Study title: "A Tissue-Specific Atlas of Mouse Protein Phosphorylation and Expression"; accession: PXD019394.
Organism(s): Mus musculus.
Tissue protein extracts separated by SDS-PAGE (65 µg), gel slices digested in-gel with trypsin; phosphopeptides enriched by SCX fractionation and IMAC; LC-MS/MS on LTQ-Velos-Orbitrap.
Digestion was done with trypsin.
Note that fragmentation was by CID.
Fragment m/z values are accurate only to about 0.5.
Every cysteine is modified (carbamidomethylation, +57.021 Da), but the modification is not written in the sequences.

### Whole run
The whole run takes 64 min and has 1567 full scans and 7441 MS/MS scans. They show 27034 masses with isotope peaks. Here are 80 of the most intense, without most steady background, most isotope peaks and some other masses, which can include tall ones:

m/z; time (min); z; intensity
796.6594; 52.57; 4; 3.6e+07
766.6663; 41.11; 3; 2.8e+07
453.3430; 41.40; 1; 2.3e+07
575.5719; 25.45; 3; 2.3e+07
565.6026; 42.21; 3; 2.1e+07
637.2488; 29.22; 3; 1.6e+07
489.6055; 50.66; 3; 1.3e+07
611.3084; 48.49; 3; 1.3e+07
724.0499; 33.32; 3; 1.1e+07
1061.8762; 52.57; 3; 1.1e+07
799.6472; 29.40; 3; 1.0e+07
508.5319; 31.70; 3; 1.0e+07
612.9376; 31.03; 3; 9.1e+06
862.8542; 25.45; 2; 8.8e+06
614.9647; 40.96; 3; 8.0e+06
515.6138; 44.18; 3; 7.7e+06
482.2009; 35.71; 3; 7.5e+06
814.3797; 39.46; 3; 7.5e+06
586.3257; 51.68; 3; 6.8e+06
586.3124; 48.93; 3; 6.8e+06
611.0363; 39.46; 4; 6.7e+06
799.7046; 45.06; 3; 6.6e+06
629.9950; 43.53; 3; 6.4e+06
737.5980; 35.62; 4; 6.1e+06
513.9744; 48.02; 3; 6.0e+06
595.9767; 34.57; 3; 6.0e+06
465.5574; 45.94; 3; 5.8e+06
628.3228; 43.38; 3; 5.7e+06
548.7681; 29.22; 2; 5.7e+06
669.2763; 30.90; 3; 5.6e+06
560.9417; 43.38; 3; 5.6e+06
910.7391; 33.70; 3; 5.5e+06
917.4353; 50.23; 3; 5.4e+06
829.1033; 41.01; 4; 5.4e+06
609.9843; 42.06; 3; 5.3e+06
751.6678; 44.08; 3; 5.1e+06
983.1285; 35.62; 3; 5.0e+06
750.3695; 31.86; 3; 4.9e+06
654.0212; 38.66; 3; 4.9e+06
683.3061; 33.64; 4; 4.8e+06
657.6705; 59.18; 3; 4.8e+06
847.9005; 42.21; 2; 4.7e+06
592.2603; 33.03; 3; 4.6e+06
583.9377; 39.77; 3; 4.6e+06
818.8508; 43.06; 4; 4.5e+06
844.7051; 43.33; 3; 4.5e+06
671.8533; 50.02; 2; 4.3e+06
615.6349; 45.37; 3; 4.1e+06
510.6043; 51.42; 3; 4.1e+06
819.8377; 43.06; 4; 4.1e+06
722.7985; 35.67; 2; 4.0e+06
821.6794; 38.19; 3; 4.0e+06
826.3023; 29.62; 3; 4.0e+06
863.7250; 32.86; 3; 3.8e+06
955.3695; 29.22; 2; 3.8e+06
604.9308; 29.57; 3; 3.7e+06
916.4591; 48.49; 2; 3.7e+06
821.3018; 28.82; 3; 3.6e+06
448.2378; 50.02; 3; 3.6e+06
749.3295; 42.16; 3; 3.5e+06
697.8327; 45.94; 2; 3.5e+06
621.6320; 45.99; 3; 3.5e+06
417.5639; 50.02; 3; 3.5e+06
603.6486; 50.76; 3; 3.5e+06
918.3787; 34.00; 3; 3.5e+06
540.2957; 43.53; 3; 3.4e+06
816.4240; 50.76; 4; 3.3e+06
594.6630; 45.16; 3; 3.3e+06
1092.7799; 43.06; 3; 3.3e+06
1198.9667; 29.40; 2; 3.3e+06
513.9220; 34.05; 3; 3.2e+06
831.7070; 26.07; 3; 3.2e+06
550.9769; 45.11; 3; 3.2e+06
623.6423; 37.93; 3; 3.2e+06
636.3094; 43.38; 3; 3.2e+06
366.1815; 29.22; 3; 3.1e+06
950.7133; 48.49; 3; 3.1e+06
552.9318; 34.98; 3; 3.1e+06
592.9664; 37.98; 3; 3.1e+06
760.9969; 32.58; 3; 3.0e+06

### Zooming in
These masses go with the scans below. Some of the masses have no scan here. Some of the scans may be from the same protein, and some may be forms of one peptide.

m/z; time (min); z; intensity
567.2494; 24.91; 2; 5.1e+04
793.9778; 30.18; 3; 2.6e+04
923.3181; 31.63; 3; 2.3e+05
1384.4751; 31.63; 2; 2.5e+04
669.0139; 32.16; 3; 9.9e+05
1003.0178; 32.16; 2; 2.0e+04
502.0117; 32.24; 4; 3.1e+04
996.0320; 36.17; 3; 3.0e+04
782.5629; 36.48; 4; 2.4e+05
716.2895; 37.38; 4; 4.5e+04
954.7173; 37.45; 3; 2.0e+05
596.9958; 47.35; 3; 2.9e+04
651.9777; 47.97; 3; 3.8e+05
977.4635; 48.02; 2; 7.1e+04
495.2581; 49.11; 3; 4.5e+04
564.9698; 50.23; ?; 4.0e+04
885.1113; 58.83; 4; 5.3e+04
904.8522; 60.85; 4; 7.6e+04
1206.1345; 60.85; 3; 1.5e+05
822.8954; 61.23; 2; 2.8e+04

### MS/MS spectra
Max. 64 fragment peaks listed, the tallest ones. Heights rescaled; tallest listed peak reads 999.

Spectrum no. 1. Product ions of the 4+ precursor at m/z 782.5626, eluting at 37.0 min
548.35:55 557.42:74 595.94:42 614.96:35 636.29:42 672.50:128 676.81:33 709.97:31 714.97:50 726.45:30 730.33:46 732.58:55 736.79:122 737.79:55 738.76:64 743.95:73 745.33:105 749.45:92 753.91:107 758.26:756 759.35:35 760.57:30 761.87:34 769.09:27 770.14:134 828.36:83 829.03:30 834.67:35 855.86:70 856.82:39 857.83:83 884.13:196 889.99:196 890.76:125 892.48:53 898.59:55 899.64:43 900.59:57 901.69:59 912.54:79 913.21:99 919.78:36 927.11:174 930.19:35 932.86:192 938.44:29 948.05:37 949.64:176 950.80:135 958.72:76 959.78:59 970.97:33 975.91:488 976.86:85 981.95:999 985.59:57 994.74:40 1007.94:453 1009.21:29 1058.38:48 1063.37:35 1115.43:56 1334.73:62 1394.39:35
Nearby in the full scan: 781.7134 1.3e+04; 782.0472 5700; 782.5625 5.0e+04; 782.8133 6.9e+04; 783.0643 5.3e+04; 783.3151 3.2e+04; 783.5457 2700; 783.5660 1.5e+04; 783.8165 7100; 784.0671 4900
Annotation: y13++ at 828.36, y16++ +DDE at 1007.94, y18++ +SQ at 1115.43, y21+++ +PED at 857.83, y22++ +P at 1334.73, y22+++ at 889.99, y23+++ +K at 932.86, y24+++ +F at 981.95, b8 at 898.59, b9 +S at 985.59, b13++ at 736.79, y24-H2O+++ at 975.91, b15-H3PO4++ at 829.03, b16-H3PO4++ at 912.54, b12++ or y16+++ at 672.50, parent-H3PO4++++ at 758.26
Assignment: ALFKPPEDSQDDES(ph)DS(ph)DAEEEQTTKR [20%]; alternatively ALFKPPEDSQDDES(ph)DSDAEEEQTT(ph)KR [15%]; alternatively ALFKPPEDSQDDES(ph)DSDAEEEQT(ph)TKR [15%]; alternatively ALFKPPEDSQDDESDS(ph)DAEEEQTT(ph)KR [15%]; alternatively anything else [35%]

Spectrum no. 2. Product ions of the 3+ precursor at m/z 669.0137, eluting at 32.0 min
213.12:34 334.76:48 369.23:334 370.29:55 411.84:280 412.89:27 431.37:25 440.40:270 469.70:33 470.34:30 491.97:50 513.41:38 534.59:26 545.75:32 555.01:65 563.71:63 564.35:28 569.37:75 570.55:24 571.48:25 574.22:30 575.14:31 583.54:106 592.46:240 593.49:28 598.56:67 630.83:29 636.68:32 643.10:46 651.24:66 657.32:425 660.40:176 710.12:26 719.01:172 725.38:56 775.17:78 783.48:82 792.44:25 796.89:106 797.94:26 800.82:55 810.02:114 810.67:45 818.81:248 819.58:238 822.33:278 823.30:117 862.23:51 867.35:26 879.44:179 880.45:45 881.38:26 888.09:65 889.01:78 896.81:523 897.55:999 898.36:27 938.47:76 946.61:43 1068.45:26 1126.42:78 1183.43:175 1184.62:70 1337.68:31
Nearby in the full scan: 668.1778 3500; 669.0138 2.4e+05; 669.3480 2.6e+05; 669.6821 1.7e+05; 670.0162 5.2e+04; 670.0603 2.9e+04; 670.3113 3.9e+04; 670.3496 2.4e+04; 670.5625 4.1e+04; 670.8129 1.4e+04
Annotation: y3 +PPR at 369.23, y6++ +PMA at 334.76, y7 +G at 725.38, y8 +P at 822.33, y8++ at 411.84, y9 +G at 879.44, y15++ at 719.01, y16++ +R at 796.89, y18++ +AE at 896.81, y19++ +V at 946.61, b2 +IV at 213.12, b5 +AER at 569.37, b9 at 938.47, b9++ at 469.70, b10++ +S at 513.41, b11 +T at 1126.42, b11++ at 563.71, b12 +G at 1183.43, b12++ at 592.46, b14 +PG at 1337.68, b16++ +PM at 783.48, b17++ +A at 818.81, b18++ +P at 867.35, b12-H2O++ at 583.54, b14-H2O++ at 660.40, b17-H2O++ at 810.02, y4 or y9++ at 440.40, y3 isotope at 370.29, b5 isotope at 570.55, y8 isotope at 823.30, y9 isotope at 880.45, b12 isotope at 1184.62
Assignment: IVAERPGTNSTGPGPMAPPR [99%]

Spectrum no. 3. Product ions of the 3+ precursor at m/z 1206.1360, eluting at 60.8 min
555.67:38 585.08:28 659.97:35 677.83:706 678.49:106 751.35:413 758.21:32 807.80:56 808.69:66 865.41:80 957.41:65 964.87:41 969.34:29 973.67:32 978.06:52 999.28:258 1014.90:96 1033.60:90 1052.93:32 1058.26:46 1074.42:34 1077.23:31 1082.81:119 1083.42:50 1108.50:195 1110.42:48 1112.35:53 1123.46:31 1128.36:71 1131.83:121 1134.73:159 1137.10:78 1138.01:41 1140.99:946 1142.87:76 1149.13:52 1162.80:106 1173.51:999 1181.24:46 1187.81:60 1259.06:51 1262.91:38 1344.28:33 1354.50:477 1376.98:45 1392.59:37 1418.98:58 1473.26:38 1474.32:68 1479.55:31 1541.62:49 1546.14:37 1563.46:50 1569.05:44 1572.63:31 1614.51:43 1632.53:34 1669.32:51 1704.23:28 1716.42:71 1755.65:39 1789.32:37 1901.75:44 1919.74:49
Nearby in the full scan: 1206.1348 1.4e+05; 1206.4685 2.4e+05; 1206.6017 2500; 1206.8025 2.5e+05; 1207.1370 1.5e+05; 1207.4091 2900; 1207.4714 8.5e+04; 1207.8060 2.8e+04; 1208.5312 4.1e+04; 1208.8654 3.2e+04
Annotation: y8 at 999.28, y9 +E at 1128.36, y11 +PE at 1354.50, y11++ at 677.83, y12++ +F at 751.35, y13 +L at 1614.51, y13++ at 807.80, y14++ +D at 865.41, y16++ +LA at 957.41, y17++ +D at 1014.90, y19++ +ED at 1137.10, y21++ +ED at 1259.06, b6 at 585.08, b11 at 1344.28, b12 +E at 1473.26, b18++ at 1058.26, b19++ +F at 1131.83, y9-H2O at 1110.42, y23-H3PO4++ at 1376.98, b19-H3PO4++ at 1082.81, parent-H3PO4+++ at 1173.51
Assignment: GKGNVET(ph)S(ph)S(ph)EDEDDLADLFPEEPGFEHAWR [80%]; alternatively anything else [20%]

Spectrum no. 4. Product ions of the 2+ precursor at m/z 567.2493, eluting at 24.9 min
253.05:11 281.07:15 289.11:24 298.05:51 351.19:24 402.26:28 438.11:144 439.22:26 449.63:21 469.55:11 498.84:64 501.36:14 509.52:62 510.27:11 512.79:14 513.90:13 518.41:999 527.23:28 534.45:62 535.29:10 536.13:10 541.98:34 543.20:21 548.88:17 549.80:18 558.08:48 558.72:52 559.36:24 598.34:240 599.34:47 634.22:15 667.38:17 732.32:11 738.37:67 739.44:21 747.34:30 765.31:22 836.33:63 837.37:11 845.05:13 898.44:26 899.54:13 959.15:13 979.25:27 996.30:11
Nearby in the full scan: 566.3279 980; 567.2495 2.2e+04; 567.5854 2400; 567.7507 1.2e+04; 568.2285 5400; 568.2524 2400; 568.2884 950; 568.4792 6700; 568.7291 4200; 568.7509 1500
Annotation: y2 +NR at 289.11, y3 +L at 402.26, y5 +PV at 598.34, y6 +S(ph) at 765.31, y7 +A at 836.33, y8++ +C at 498.84, b2 +HC at 298.05, b4 +AS(ph) at 536.13, y6-H3PO4 at 667.38, y7-H3PO4 at 738.37, y8-H3PO4 at 898.44, y8-H3PO4++ at 449.63, b3-H2O at 351.19, b4-H3PO4 at 438.11, b6-H3PO4 at 634.22, parent-H3PO4++ at 518.41, b4-H3PO4 isotope at 439.22, y5 isotope at 599.34, y7-H3PO4 isotope at 739.44, y7 isotope at 837.37, y8-H3PO4 isotope at 899.54
Assignment: HCAS(ph)PVLNR [99%]

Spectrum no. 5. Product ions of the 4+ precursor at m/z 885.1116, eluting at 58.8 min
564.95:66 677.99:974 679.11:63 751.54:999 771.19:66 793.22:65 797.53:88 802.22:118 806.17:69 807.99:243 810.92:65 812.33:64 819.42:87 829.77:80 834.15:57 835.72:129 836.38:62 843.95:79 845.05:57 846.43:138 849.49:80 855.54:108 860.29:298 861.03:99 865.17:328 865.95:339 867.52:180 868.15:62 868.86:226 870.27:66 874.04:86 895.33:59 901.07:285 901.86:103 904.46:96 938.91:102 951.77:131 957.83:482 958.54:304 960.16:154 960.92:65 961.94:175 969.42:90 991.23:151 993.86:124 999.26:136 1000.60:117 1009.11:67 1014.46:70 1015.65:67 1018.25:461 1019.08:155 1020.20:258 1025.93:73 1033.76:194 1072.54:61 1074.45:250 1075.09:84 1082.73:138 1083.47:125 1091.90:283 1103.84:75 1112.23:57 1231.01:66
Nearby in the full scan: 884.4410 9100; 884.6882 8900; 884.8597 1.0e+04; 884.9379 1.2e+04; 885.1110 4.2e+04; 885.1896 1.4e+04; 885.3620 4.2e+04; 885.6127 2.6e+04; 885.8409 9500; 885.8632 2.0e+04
Annotation: y9++ at 564.95, y11++ +PE at 677.99, y12++ +F at 751.54, y13++ +L at 807.99, y15++ +AD at 901.07, y16++ +L at 957.83, y18++ +DD at 1072.54, b9 at 1020.20, b14++ at 812.33, b15++ +L at 868.86, b16++ +A at 904.46, b17++ +D at 961.94, b18++ +L at 1018.25, b8-NH3 at 836.38, b16-H3PO4++ at 855.54, b18-H3PO4++ at 969.42, b19++ or b20-H3PO4++ at 1091.90
Assignment: GKGNVETS(ph)S(ph)EDEDDLADLFPEEPGFEHAWR with an M+1 precursor [45%]; alternatively GKGNVET(ph)SS(ph)EDEDDLADLFPEEPGFEHAWR with an M+1 precursor [20%]; alternatively GKGNVET(ph)S(ph)SEDEDDLADLFPEEPGFEHAWR with an M+1 precursor [20%]

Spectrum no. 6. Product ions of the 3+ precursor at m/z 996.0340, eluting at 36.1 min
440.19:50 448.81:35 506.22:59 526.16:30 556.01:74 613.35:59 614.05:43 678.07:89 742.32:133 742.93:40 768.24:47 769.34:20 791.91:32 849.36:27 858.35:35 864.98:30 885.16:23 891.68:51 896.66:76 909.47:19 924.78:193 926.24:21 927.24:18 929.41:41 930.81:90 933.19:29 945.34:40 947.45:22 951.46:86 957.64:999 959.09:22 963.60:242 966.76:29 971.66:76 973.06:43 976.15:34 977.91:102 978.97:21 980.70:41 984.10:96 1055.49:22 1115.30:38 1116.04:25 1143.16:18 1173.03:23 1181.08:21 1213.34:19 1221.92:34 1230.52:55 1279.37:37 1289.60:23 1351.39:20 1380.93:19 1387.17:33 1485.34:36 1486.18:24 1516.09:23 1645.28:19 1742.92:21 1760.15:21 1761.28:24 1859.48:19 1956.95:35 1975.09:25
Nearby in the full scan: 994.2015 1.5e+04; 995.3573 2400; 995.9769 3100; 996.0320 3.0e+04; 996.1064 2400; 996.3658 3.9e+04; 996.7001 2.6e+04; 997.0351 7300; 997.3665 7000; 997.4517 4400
Annotation: y9++ at 506.22, y10++ +V at 556.01, y12++ +ED at 678.07, y13++ +E at 742.32, y14++ +V at 791.91, y15++ +D at 849.36, y16++ +S(ph) at 933.19, y20++ at 1221.92, y21++ +D at 1279.37, y16-NH3++ at 924.78, y20-H3PO4++ at 1173.03, y21-H3PO4++ at 1230.52, b5-H2O at 526.16, b12-H2O at 1485.34, parent-H3PO4+++ at 963.60, b12-H2O isotope at 1486.18
Assignment: EADIDS(ph)S(ph)DES(ph)DVEEDVDQPSAHKTK [95%]

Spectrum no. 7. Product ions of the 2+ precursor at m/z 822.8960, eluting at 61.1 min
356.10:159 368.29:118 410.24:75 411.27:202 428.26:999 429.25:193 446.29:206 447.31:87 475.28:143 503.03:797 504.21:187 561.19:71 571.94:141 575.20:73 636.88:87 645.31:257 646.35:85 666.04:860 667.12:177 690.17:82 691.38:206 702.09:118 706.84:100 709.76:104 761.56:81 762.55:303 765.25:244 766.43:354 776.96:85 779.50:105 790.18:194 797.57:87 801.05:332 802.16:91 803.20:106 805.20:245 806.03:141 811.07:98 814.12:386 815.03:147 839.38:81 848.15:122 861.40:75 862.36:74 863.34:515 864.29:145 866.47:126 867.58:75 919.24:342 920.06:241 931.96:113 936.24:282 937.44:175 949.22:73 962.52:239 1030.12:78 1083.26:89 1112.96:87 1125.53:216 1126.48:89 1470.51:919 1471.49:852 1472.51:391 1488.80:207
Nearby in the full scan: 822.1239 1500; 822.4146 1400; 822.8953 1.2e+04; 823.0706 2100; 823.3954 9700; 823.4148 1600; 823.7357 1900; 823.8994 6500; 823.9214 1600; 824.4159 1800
Annotation: y3 +RDR at 446.29, y4 +D at 561.19, y9++ at 571.94, y10++ +F at 645.31, b3 +(pyro)-QML at 356.10, b4 +F at 503.03, b5 +Y at 666.04, b6 +V at 765.25, b7 +T at 866.47, b12 at 1470.51, y5-H2O at 690.17, b7-H2O at 848.15, b8-H2O at 919.24, parent-H2O++ at 814.12, b4 isotope at 504.21, b5 isotope at 667.12, b7 isotope at 867.58, b8-H2O isotope at 920.06, b12 isotope at 1471.49
Assignment: (pyro)-QMLFYVTAFDRDR [99%]

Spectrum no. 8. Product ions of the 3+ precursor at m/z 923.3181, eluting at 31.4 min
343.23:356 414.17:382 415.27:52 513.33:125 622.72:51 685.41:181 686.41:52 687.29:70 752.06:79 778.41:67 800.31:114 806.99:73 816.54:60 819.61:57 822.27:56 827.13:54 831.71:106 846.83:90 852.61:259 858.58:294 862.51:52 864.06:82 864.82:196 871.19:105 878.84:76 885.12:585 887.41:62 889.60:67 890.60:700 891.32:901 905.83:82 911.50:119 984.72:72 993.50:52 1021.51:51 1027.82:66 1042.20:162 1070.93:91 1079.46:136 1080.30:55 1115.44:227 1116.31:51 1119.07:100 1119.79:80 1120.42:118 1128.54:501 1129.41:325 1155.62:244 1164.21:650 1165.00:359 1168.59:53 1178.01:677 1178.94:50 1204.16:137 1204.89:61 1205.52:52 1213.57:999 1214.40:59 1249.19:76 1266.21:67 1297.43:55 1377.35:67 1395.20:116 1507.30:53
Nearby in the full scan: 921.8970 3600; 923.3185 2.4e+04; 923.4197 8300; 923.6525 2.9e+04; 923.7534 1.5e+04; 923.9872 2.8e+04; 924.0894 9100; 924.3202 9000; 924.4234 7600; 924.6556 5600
Annotation: y3 +PAR at 343.23, y4 +A at 414.17, y5 +V at 513.33, y7 +GD at 685.41, y8 +D at 800.31, y11 +GEE at 1115.44, y12++ +E at 622.72, y13++ +E at 687.29, y14++ +E at 752.06, y15++ +E at 816.54, b9 at 1266.21, b10 +E at 1395.20, b12++ +EE at 827.13, b15++ +GEE at 984.72, b16++ +D at 1042.20, b17++ +G at 1070.93, b18++ +D at 1128.54, b19++ +V at 1178.01, b20++ +A at 1213.57, b10-H2O at 1377.35, b12-H3PO4++ at 778.41, b13-H3PO4++ at 806.99, b13-H2O++ at 846.83, b14-H3PO4++ at 871.19, b16-H3PO4++ at 993.50, b18-H3PO4++ at 1079.46, b20-H3PO4++ at 1164.21, b14-H2O++ or y9-H2O at 911.50, b8-H2O or b18-H2O++ at 1119.07, parent-H3PO4+++ at 890.60, y4 isotope at 415.27, y7 isotope at 686.41, y11 isotope at 1116.31
Assignment: EHYS(ph)DS(ph)EEEEEEGEEDGDVAPAR [65%]; alternatively EHY(ph)S(ph)DSEEEEEEGEEDGDVAPAR [15%]; alternatively EHY(ph)SDS(ph)EEEEEEGEEDGDVAPAR [15%]

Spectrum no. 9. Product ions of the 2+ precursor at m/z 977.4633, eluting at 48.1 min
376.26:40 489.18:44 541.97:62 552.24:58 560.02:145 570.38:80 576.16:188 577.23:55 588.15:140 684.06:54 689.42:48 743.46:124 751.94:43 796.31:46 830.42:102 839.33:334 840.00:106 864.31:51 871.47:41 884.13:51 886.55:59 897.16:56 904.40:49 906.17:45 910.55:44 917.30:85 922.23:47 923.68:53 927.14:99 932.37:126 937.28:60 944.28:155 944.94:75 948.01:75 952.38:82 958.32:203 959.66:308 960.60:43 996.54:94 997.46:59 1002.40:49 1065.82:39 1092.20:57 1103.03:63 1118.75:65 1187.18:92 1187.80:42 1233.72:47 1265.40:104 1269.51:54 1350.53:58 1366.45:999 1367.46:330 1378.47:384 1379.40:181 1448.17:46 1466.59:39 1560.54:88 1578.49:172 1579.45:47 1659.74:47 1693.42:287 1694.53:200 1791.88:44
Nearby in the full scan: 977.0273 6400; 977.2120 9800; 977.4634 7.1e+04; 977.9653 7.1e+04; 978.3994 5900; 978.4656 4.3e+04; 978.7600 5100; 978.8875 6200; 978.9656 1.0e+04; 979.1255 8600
Annotation: y4 at 489.18, y5 +S at 576.16, y8 +CFI at 996.54, y10 +CI at 1269.51, y11 +P at 1366.45, y14++ +SSH at 839.33, b5 at 588.15, b8 +PCI at 958.32, b10 +CF at 1265.40, b11 +I at 1378.47, b13 +SI at 1578.49, y12-H2O++ at 743.46, y14-H2O at 1659.74, y14-H2O++ at 830.42, b13-H2O at 1560.54, a11 at 1350.53, a5 or b9++ at 560.02, y5 isotope at 577.23, y8 isotope at 997.46, y11 isotope at 1367.46, b11 isotope at 1379.40, b13 isotope at 1579.45
Assignment: YLSSHPCICFISIDNK [99%]

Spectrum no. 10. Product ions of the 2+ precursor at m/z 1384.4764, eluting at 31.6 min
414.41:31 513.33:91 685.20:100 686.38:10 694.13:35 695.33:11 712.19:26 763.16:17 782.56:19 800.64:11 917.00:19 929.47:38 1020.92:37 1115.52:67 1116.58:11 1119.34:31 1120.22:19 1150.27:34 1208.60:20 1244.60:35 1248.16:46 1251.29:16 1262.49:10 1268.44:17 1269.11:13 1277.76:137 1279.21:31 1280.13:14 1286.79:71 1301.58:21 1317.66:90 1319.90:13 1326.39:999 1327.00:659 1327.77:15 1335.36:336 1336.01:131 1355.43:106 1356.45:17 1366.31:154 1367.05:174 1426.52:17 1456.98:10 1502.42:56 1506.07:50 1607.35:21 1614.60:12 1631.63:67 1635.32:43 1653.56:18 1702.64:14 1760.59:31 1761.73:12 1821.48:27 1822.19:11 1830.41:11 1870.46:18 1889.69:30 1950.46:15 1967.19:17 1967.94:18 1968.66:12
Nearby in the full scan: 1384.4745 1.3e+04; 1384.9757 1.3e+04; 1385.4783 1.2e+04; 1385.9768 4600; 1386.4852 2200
Annotation: y4 at 414.41, y5 +V at 513.33, y7 +GD at 685.20, y9 +ED at 929.47, y11 +GE at 1115.52, y12 +E at 1244.60, y14 +EE at 1502.42, y15 +E at 1631.63, y16 +E at 1760.59, y17 +E at 1889.69, b5 at 712.19, y13-H2O at 1355.43, b5-H2O at 694.13, b8-H2O at 1119.34, b9-H2O at 1248.16, b11-H3PO4 at 1426.52, b12-H2O at 1635.32, b14-H2O at 1821.48, b15-H3PO4 at 1870.46, parent-H3PO4++ at 1335.36, y7 isotope at 686.38, b5-H2O isotope at 695.33, y11 isotope at 1116.58, b8-H2O isotope at 1120.22, y13-H2O isotope at 1356.45, y16 isotope at 1761.73
Assignment: EHY(ph)SDS(ph)EEEEEEGEEDGDVAPAR [45%]; alternatively EHYS(ph)DS(ph)EEEEEEGEEDGDVAPAR [40%]; alternatively EHY(ph)S(ph)DSEEEEEEGEEDGDVAPAR [10%]

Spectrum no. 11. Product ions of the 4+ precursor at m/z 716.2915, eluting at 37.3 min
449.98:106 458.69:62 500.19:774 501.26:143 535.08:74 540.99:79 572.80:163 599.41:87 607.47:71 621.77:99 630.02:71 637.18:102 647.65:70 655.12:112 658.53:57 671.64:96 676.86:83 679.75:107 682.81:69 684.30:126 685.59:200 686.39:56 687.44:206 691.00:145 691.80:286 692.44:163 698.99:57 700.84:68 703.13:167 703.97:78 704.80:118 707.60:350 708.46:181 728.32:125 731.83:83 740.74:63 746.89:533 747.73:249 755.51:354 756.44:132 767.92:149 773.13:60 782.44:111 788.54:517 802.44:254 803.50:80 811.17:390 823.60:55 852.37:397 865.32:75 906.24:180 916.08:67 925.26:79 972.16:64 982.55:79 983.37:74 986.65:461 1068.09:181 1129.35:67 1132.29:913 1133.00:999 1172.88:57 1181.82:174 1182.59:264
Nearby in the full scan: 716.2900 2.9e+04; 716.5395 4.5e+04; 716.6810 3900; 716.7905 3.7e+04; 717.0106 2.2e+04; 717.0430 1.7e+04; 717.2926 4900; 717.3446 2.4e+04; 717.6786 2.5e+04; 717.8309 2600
Annotation: y4 at 500.19, y5 +V at 599.41, y6 +E at 728.32, y10++ at 630.02, y12++ +YA at 746.89, y13++ +Q at 811.17, y15++ +DL at 925.26, y16++ +D at 982.55, b5 at 655.12, b9 at 1129.35, b10++ +L at 621.77, b16++ at 986.65, b17++ +Y at 1068.09, b18++ +E at 1132.29, b18+++ at 755.51, b19+++ +V at 788.54, b22+++ +PQQ at 906.24, b8-H3PO4++ at 458.69, b11-H2O++ at 676.86, b5-H2O or b11-H3PO4++ at 637.18, b20-H3PO4++ or b19++ at 1181.82, parent-H3PO4++++ at 691.80, y4 isotope at 501.26
Assignment: SRS(ph)EDEDDDLQYADHDYEVPQQK [55%]; alternatively S(ph)RSEDEDDDLQYADHDYEVPQQK [45%]

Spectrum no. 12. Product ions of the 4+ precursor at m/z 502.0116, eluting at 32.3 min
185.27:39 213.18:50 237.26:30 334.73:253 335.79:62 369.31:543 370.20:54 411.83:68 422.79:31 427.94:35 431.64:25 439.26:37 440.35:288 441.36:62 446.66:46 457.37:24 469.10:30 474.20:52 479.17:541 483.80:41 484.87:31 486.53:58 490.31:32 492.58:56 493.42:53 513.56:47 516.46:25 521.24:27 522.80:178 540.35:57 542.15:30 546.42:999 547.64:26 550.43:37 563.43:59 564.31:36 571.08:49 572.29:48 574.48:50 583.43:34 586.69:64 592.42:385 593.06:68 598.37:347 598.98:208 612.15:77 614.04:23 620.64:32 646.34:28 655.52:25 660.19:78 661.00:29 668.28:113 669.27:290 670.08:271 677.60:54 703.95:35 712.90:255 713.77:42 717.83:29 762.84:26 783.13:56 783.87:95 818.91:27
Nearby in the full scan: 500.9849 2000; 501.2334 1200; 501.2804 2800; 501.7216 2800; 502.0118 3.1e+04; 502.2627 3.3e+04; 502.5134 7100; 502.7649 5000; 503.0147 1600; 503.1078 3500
The same neutral mass as scan 2, at another charge and at about the same time. Shared peaks include that scan's b2, b12++, b16++, y3 and y6++.
Annotation: y3 +PPR at 369.31, y4 +A at 440.35, y6 +PM at 668.28, y6++ at 334.73, y18+++ at 598.37, b2 +IV at 213.18, b12++ at 592.42, b14++ +PG at 669.27, b16++ +PM at 783.87, y3 isotope at 370.20, y4 isotope at 441.36
Assignment: IVAERPGTNSTGPGPMAPPR [99%]

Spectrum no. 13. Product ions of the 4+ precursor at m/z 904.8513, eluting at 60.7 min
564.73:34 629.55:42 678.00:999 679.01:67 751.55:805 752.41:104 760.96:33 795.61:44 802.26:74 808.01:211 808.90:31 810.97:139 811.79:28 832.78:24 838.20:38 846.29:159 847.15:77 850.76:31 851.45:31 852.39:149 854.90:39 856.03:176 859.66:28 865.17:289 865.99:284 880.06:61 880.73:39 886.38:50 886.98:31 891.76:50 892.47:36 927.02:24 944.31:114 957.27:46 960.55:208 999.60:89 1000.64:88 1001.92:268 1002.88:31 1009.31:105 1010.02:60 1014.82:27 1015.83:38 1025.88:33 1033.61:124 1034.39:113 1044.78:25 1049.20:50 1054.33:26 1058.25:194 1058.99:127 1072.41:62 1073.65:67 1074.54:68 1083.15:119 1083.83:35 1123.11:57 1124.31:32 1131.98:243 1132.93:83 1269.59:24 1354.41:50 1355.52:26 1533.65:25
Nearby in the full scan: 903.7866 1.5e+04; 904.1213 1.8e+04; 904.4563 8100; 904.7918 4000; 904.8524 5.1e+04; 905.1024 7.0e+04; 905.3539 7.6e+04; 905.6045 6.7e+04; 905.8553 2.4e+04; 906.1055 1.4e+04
Annotation: y8 at 999.60, y11++ +PEE at 678.00, y12++ +F at 751.55, y13++ +L at 808.01, b14++ at 852.39, b16++ +LA at 944.31, b17++ +D at 1001.92, b18++ +L at 1058.25, b15-H3PO4++ at 859.66, b18-H3PO4++ at 1009.31, b19-H3PO4++ or b9-NH3 at 1083.15
Assignment: GKGNVET(ph)S(ph)S(ph)EDEDDLADLFPEEPGFEHAWR [75%]; alternatively anything else [25%]

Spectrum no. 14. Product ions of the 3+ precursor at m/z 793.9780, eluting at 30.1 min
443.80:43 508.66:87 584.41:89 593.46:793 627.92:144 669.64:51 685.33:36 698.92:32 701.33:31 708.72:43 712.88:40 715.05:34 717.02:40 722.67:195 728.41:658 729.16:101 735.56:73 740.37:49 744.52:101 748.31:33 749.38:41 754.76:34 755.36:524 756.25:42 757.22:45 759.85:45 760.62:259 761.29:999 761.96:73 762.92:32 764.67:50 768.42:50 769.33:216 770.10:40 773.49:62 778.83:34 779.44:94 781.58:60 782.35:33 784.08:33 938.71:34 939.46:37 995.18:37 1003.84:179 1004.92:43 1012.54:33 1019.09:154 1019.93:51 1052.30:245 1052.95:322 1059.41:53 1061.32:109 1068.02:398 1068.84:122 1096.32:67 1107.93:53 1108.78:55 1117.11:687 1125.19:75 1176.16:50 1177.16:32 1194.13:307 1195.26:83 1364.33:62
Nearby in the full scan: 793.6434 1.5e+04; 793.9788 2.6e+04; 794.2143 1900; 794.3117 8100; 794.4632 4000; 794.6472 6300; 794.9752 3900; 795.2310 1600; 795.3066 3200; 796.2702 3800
Annotation: no ion series assigned
Assignment: none found

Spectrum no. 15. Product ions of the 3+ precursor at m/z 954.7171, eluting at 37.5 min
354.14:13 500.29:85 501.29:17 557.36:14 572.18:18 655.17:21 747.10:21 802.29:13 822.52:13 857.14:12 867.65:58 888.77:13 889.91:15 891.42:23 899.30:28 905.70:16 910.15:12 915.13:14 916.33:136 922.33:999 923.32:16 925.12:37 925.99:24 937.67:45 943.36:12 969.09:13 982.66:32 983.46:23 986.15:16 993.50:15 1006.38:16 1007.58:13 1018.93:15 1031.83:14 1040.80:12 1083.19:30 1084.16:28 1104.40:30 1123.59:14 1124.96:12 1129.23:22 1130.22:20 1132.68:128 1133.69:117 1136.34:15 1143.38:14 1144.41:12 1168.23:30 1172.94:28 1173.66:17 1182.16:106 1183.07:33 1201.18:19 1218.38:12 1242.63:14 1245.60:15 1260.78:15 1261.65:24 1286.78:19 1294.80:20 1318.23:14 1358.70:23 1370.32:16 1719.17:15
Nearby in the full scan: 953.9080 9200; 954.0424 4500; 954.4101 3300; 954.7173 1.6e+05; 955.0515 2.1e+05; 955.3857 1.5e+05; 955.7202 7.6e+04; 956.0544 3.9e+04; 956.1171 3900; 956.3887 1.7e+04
Annotation: y4 at 500.29, y7 +YEV at 891.42, y12++ at 747.10, y15++ +DLQ at 925.12, y16++ +D at 982.66, y18++ +ED at 1104.40, b5 at 655.17, b7 +ED at 899.30, b9 +DD at 1129.23, b18++ at 1132.68, b19++ +V at 1182.16, b22++ +PQQ at 1358.70, b8-H3PO4 at 916.33, b16-H3PO4++ at 937.67, b18-H3PO4++ at 1083.19, b19-H2O++ at 1172.94, parent-H3PO4+++ at 922.33, y4 isotope at 501.29
Assignment: SRS(ph)EDEDDDLQYADHDYEVPQQK [80%]; alternatively S(ph)RSEDEDDDLQYADHDYEVPQQK [20%]

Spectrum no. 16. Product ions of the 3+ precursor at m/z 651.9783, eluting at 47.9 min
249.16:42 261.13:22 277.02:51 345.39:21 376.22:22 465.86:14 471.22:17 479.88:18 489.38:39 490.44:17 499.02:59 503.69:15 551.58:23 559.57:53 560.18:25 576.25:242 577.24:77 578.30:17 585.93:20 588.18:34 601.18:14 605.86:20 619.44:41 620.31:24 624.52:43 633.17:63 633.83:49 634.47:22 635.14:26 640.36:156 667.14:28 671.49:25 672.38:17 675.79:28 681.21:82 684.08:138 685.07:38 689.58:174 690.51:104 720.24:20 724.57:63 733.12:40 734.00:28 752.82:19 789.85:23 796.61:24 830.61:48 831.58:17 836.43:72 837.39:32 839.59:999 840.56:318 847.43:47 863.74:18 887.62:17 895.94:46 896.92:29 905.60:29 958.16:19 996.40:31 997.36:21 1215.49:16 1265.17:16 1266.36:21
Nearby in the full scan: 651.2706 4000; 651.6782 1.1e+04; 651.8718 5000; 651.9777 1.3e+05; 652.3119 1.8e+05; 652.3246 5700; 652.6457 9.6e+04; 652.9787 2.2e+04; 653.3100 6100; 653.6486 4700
The same neutral mass as scan 9, in a different charge state and at about the same time. The peaks in common include that scan's b5, y4, y5, y8 and y14++.
Annotation: y2 +NK at 261.13, y3 +D at 376.22, y4 +I at 489.38, y5 +S at 576.25, y7 +FI at 836.43, y8 +C at 996.40, y11++ +PCI at 684.08, y14++ +SSH at 839.59, b2 +YL at 277.02, b5 +SSH at 588.18, b10++ at 633.17, b13++ +ISI at 789.85, b14++ +D at 847.43, a2 at 249.16, b11-H2O++ or b11-NH3++ at 681.21, y6 or b11++ at 689.58, y4 isotope at 490.44, y5 isotope at 577.24, y7 isotope at 837.39, y8 isotope at 997.36
Assignment: YLSSHPCICFISIDNK [99%]

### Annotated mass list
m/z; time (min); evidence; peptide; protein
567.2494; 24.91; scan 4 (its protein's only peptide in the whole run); HCAS(ph)PVLNR; Spata6 (rests on one peptide)
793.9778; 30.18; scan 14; unassigned; -
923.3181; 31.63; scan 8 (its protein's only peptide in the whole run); EHYS(ph)DS(ph)EEEEEEGEEDGDVAPAR (site uncertain); Lemd3 (rests on one peptide)
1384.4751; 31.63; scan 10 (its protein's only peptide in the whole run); EHY(ph)SDS(ph)EEEEEEGEEDGDVAPAR (site uncertain); Lemd3 (rests on one peptide)
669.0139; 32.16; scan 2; IVAERPGTNSTGPGPMAPPR; Trim28
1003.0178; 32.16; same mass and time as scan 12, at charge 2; IVAERPGTNSTGPGPMAPPR; Trim28
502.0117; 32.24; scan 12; IVAERPGTNSTGPGPMAPPR; Trim28
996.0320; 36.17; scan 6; EADIDS(ph)S(ph)DES(ph)DVEEDVDQPSAHKTK; Cpsf2
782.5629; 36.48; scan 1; ALFKPPEDSQDDES(ph)DS(ph)DAEEEQTTKR (only a guess); Thoc5, if the peptide is right
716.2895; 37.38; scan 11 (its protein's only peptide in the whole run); SRS(ph)EDEDDDLQYADHDYEVPQQK (site uncertain); Mybl1 (rests on one peptide)
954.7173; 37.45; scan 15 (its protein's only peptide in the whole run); SRS(ph)EDEDDDLQYADHDYEVPQQK (site uncertain); Mybl1 (rests on one peptide)
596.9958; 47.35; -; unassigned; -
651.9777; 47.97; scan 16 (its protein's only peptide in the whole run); YLSSHPCICFISIDNK; Rnls (rests on one peptide)
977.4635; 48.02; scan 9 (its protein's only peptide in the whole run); YLSSHPCICFISIDNK; Rnls (rests on one peptide)
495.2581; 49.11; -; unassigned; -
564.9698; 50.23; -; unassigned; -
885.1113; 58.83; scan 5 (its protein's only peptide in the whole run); GKGNVETS(ph)S(ph)EDEDDLADLFPEEPGFEHAWR with an M+1 precursor (site uncertain); Esf1 (rests on one peptide)
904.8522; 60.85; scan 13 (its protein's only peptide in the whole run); GKGNVET(ph)S(ph)S(ph)EDEDDLADLFPEEPGFEHAWR (uncertain); Esf1, if the peptide is right (rests on one peptide)
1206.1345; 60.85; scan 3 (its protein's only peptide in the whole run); GKGNVET(ph)S(ph)S(ph)EDEDDLADLFPEEPGFEHAWR (uncertain); Esf1, if the peptide is right (rests on one peptide)
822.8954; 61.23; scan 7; (pyro)-QMLFYVTAFDRDR; Trip12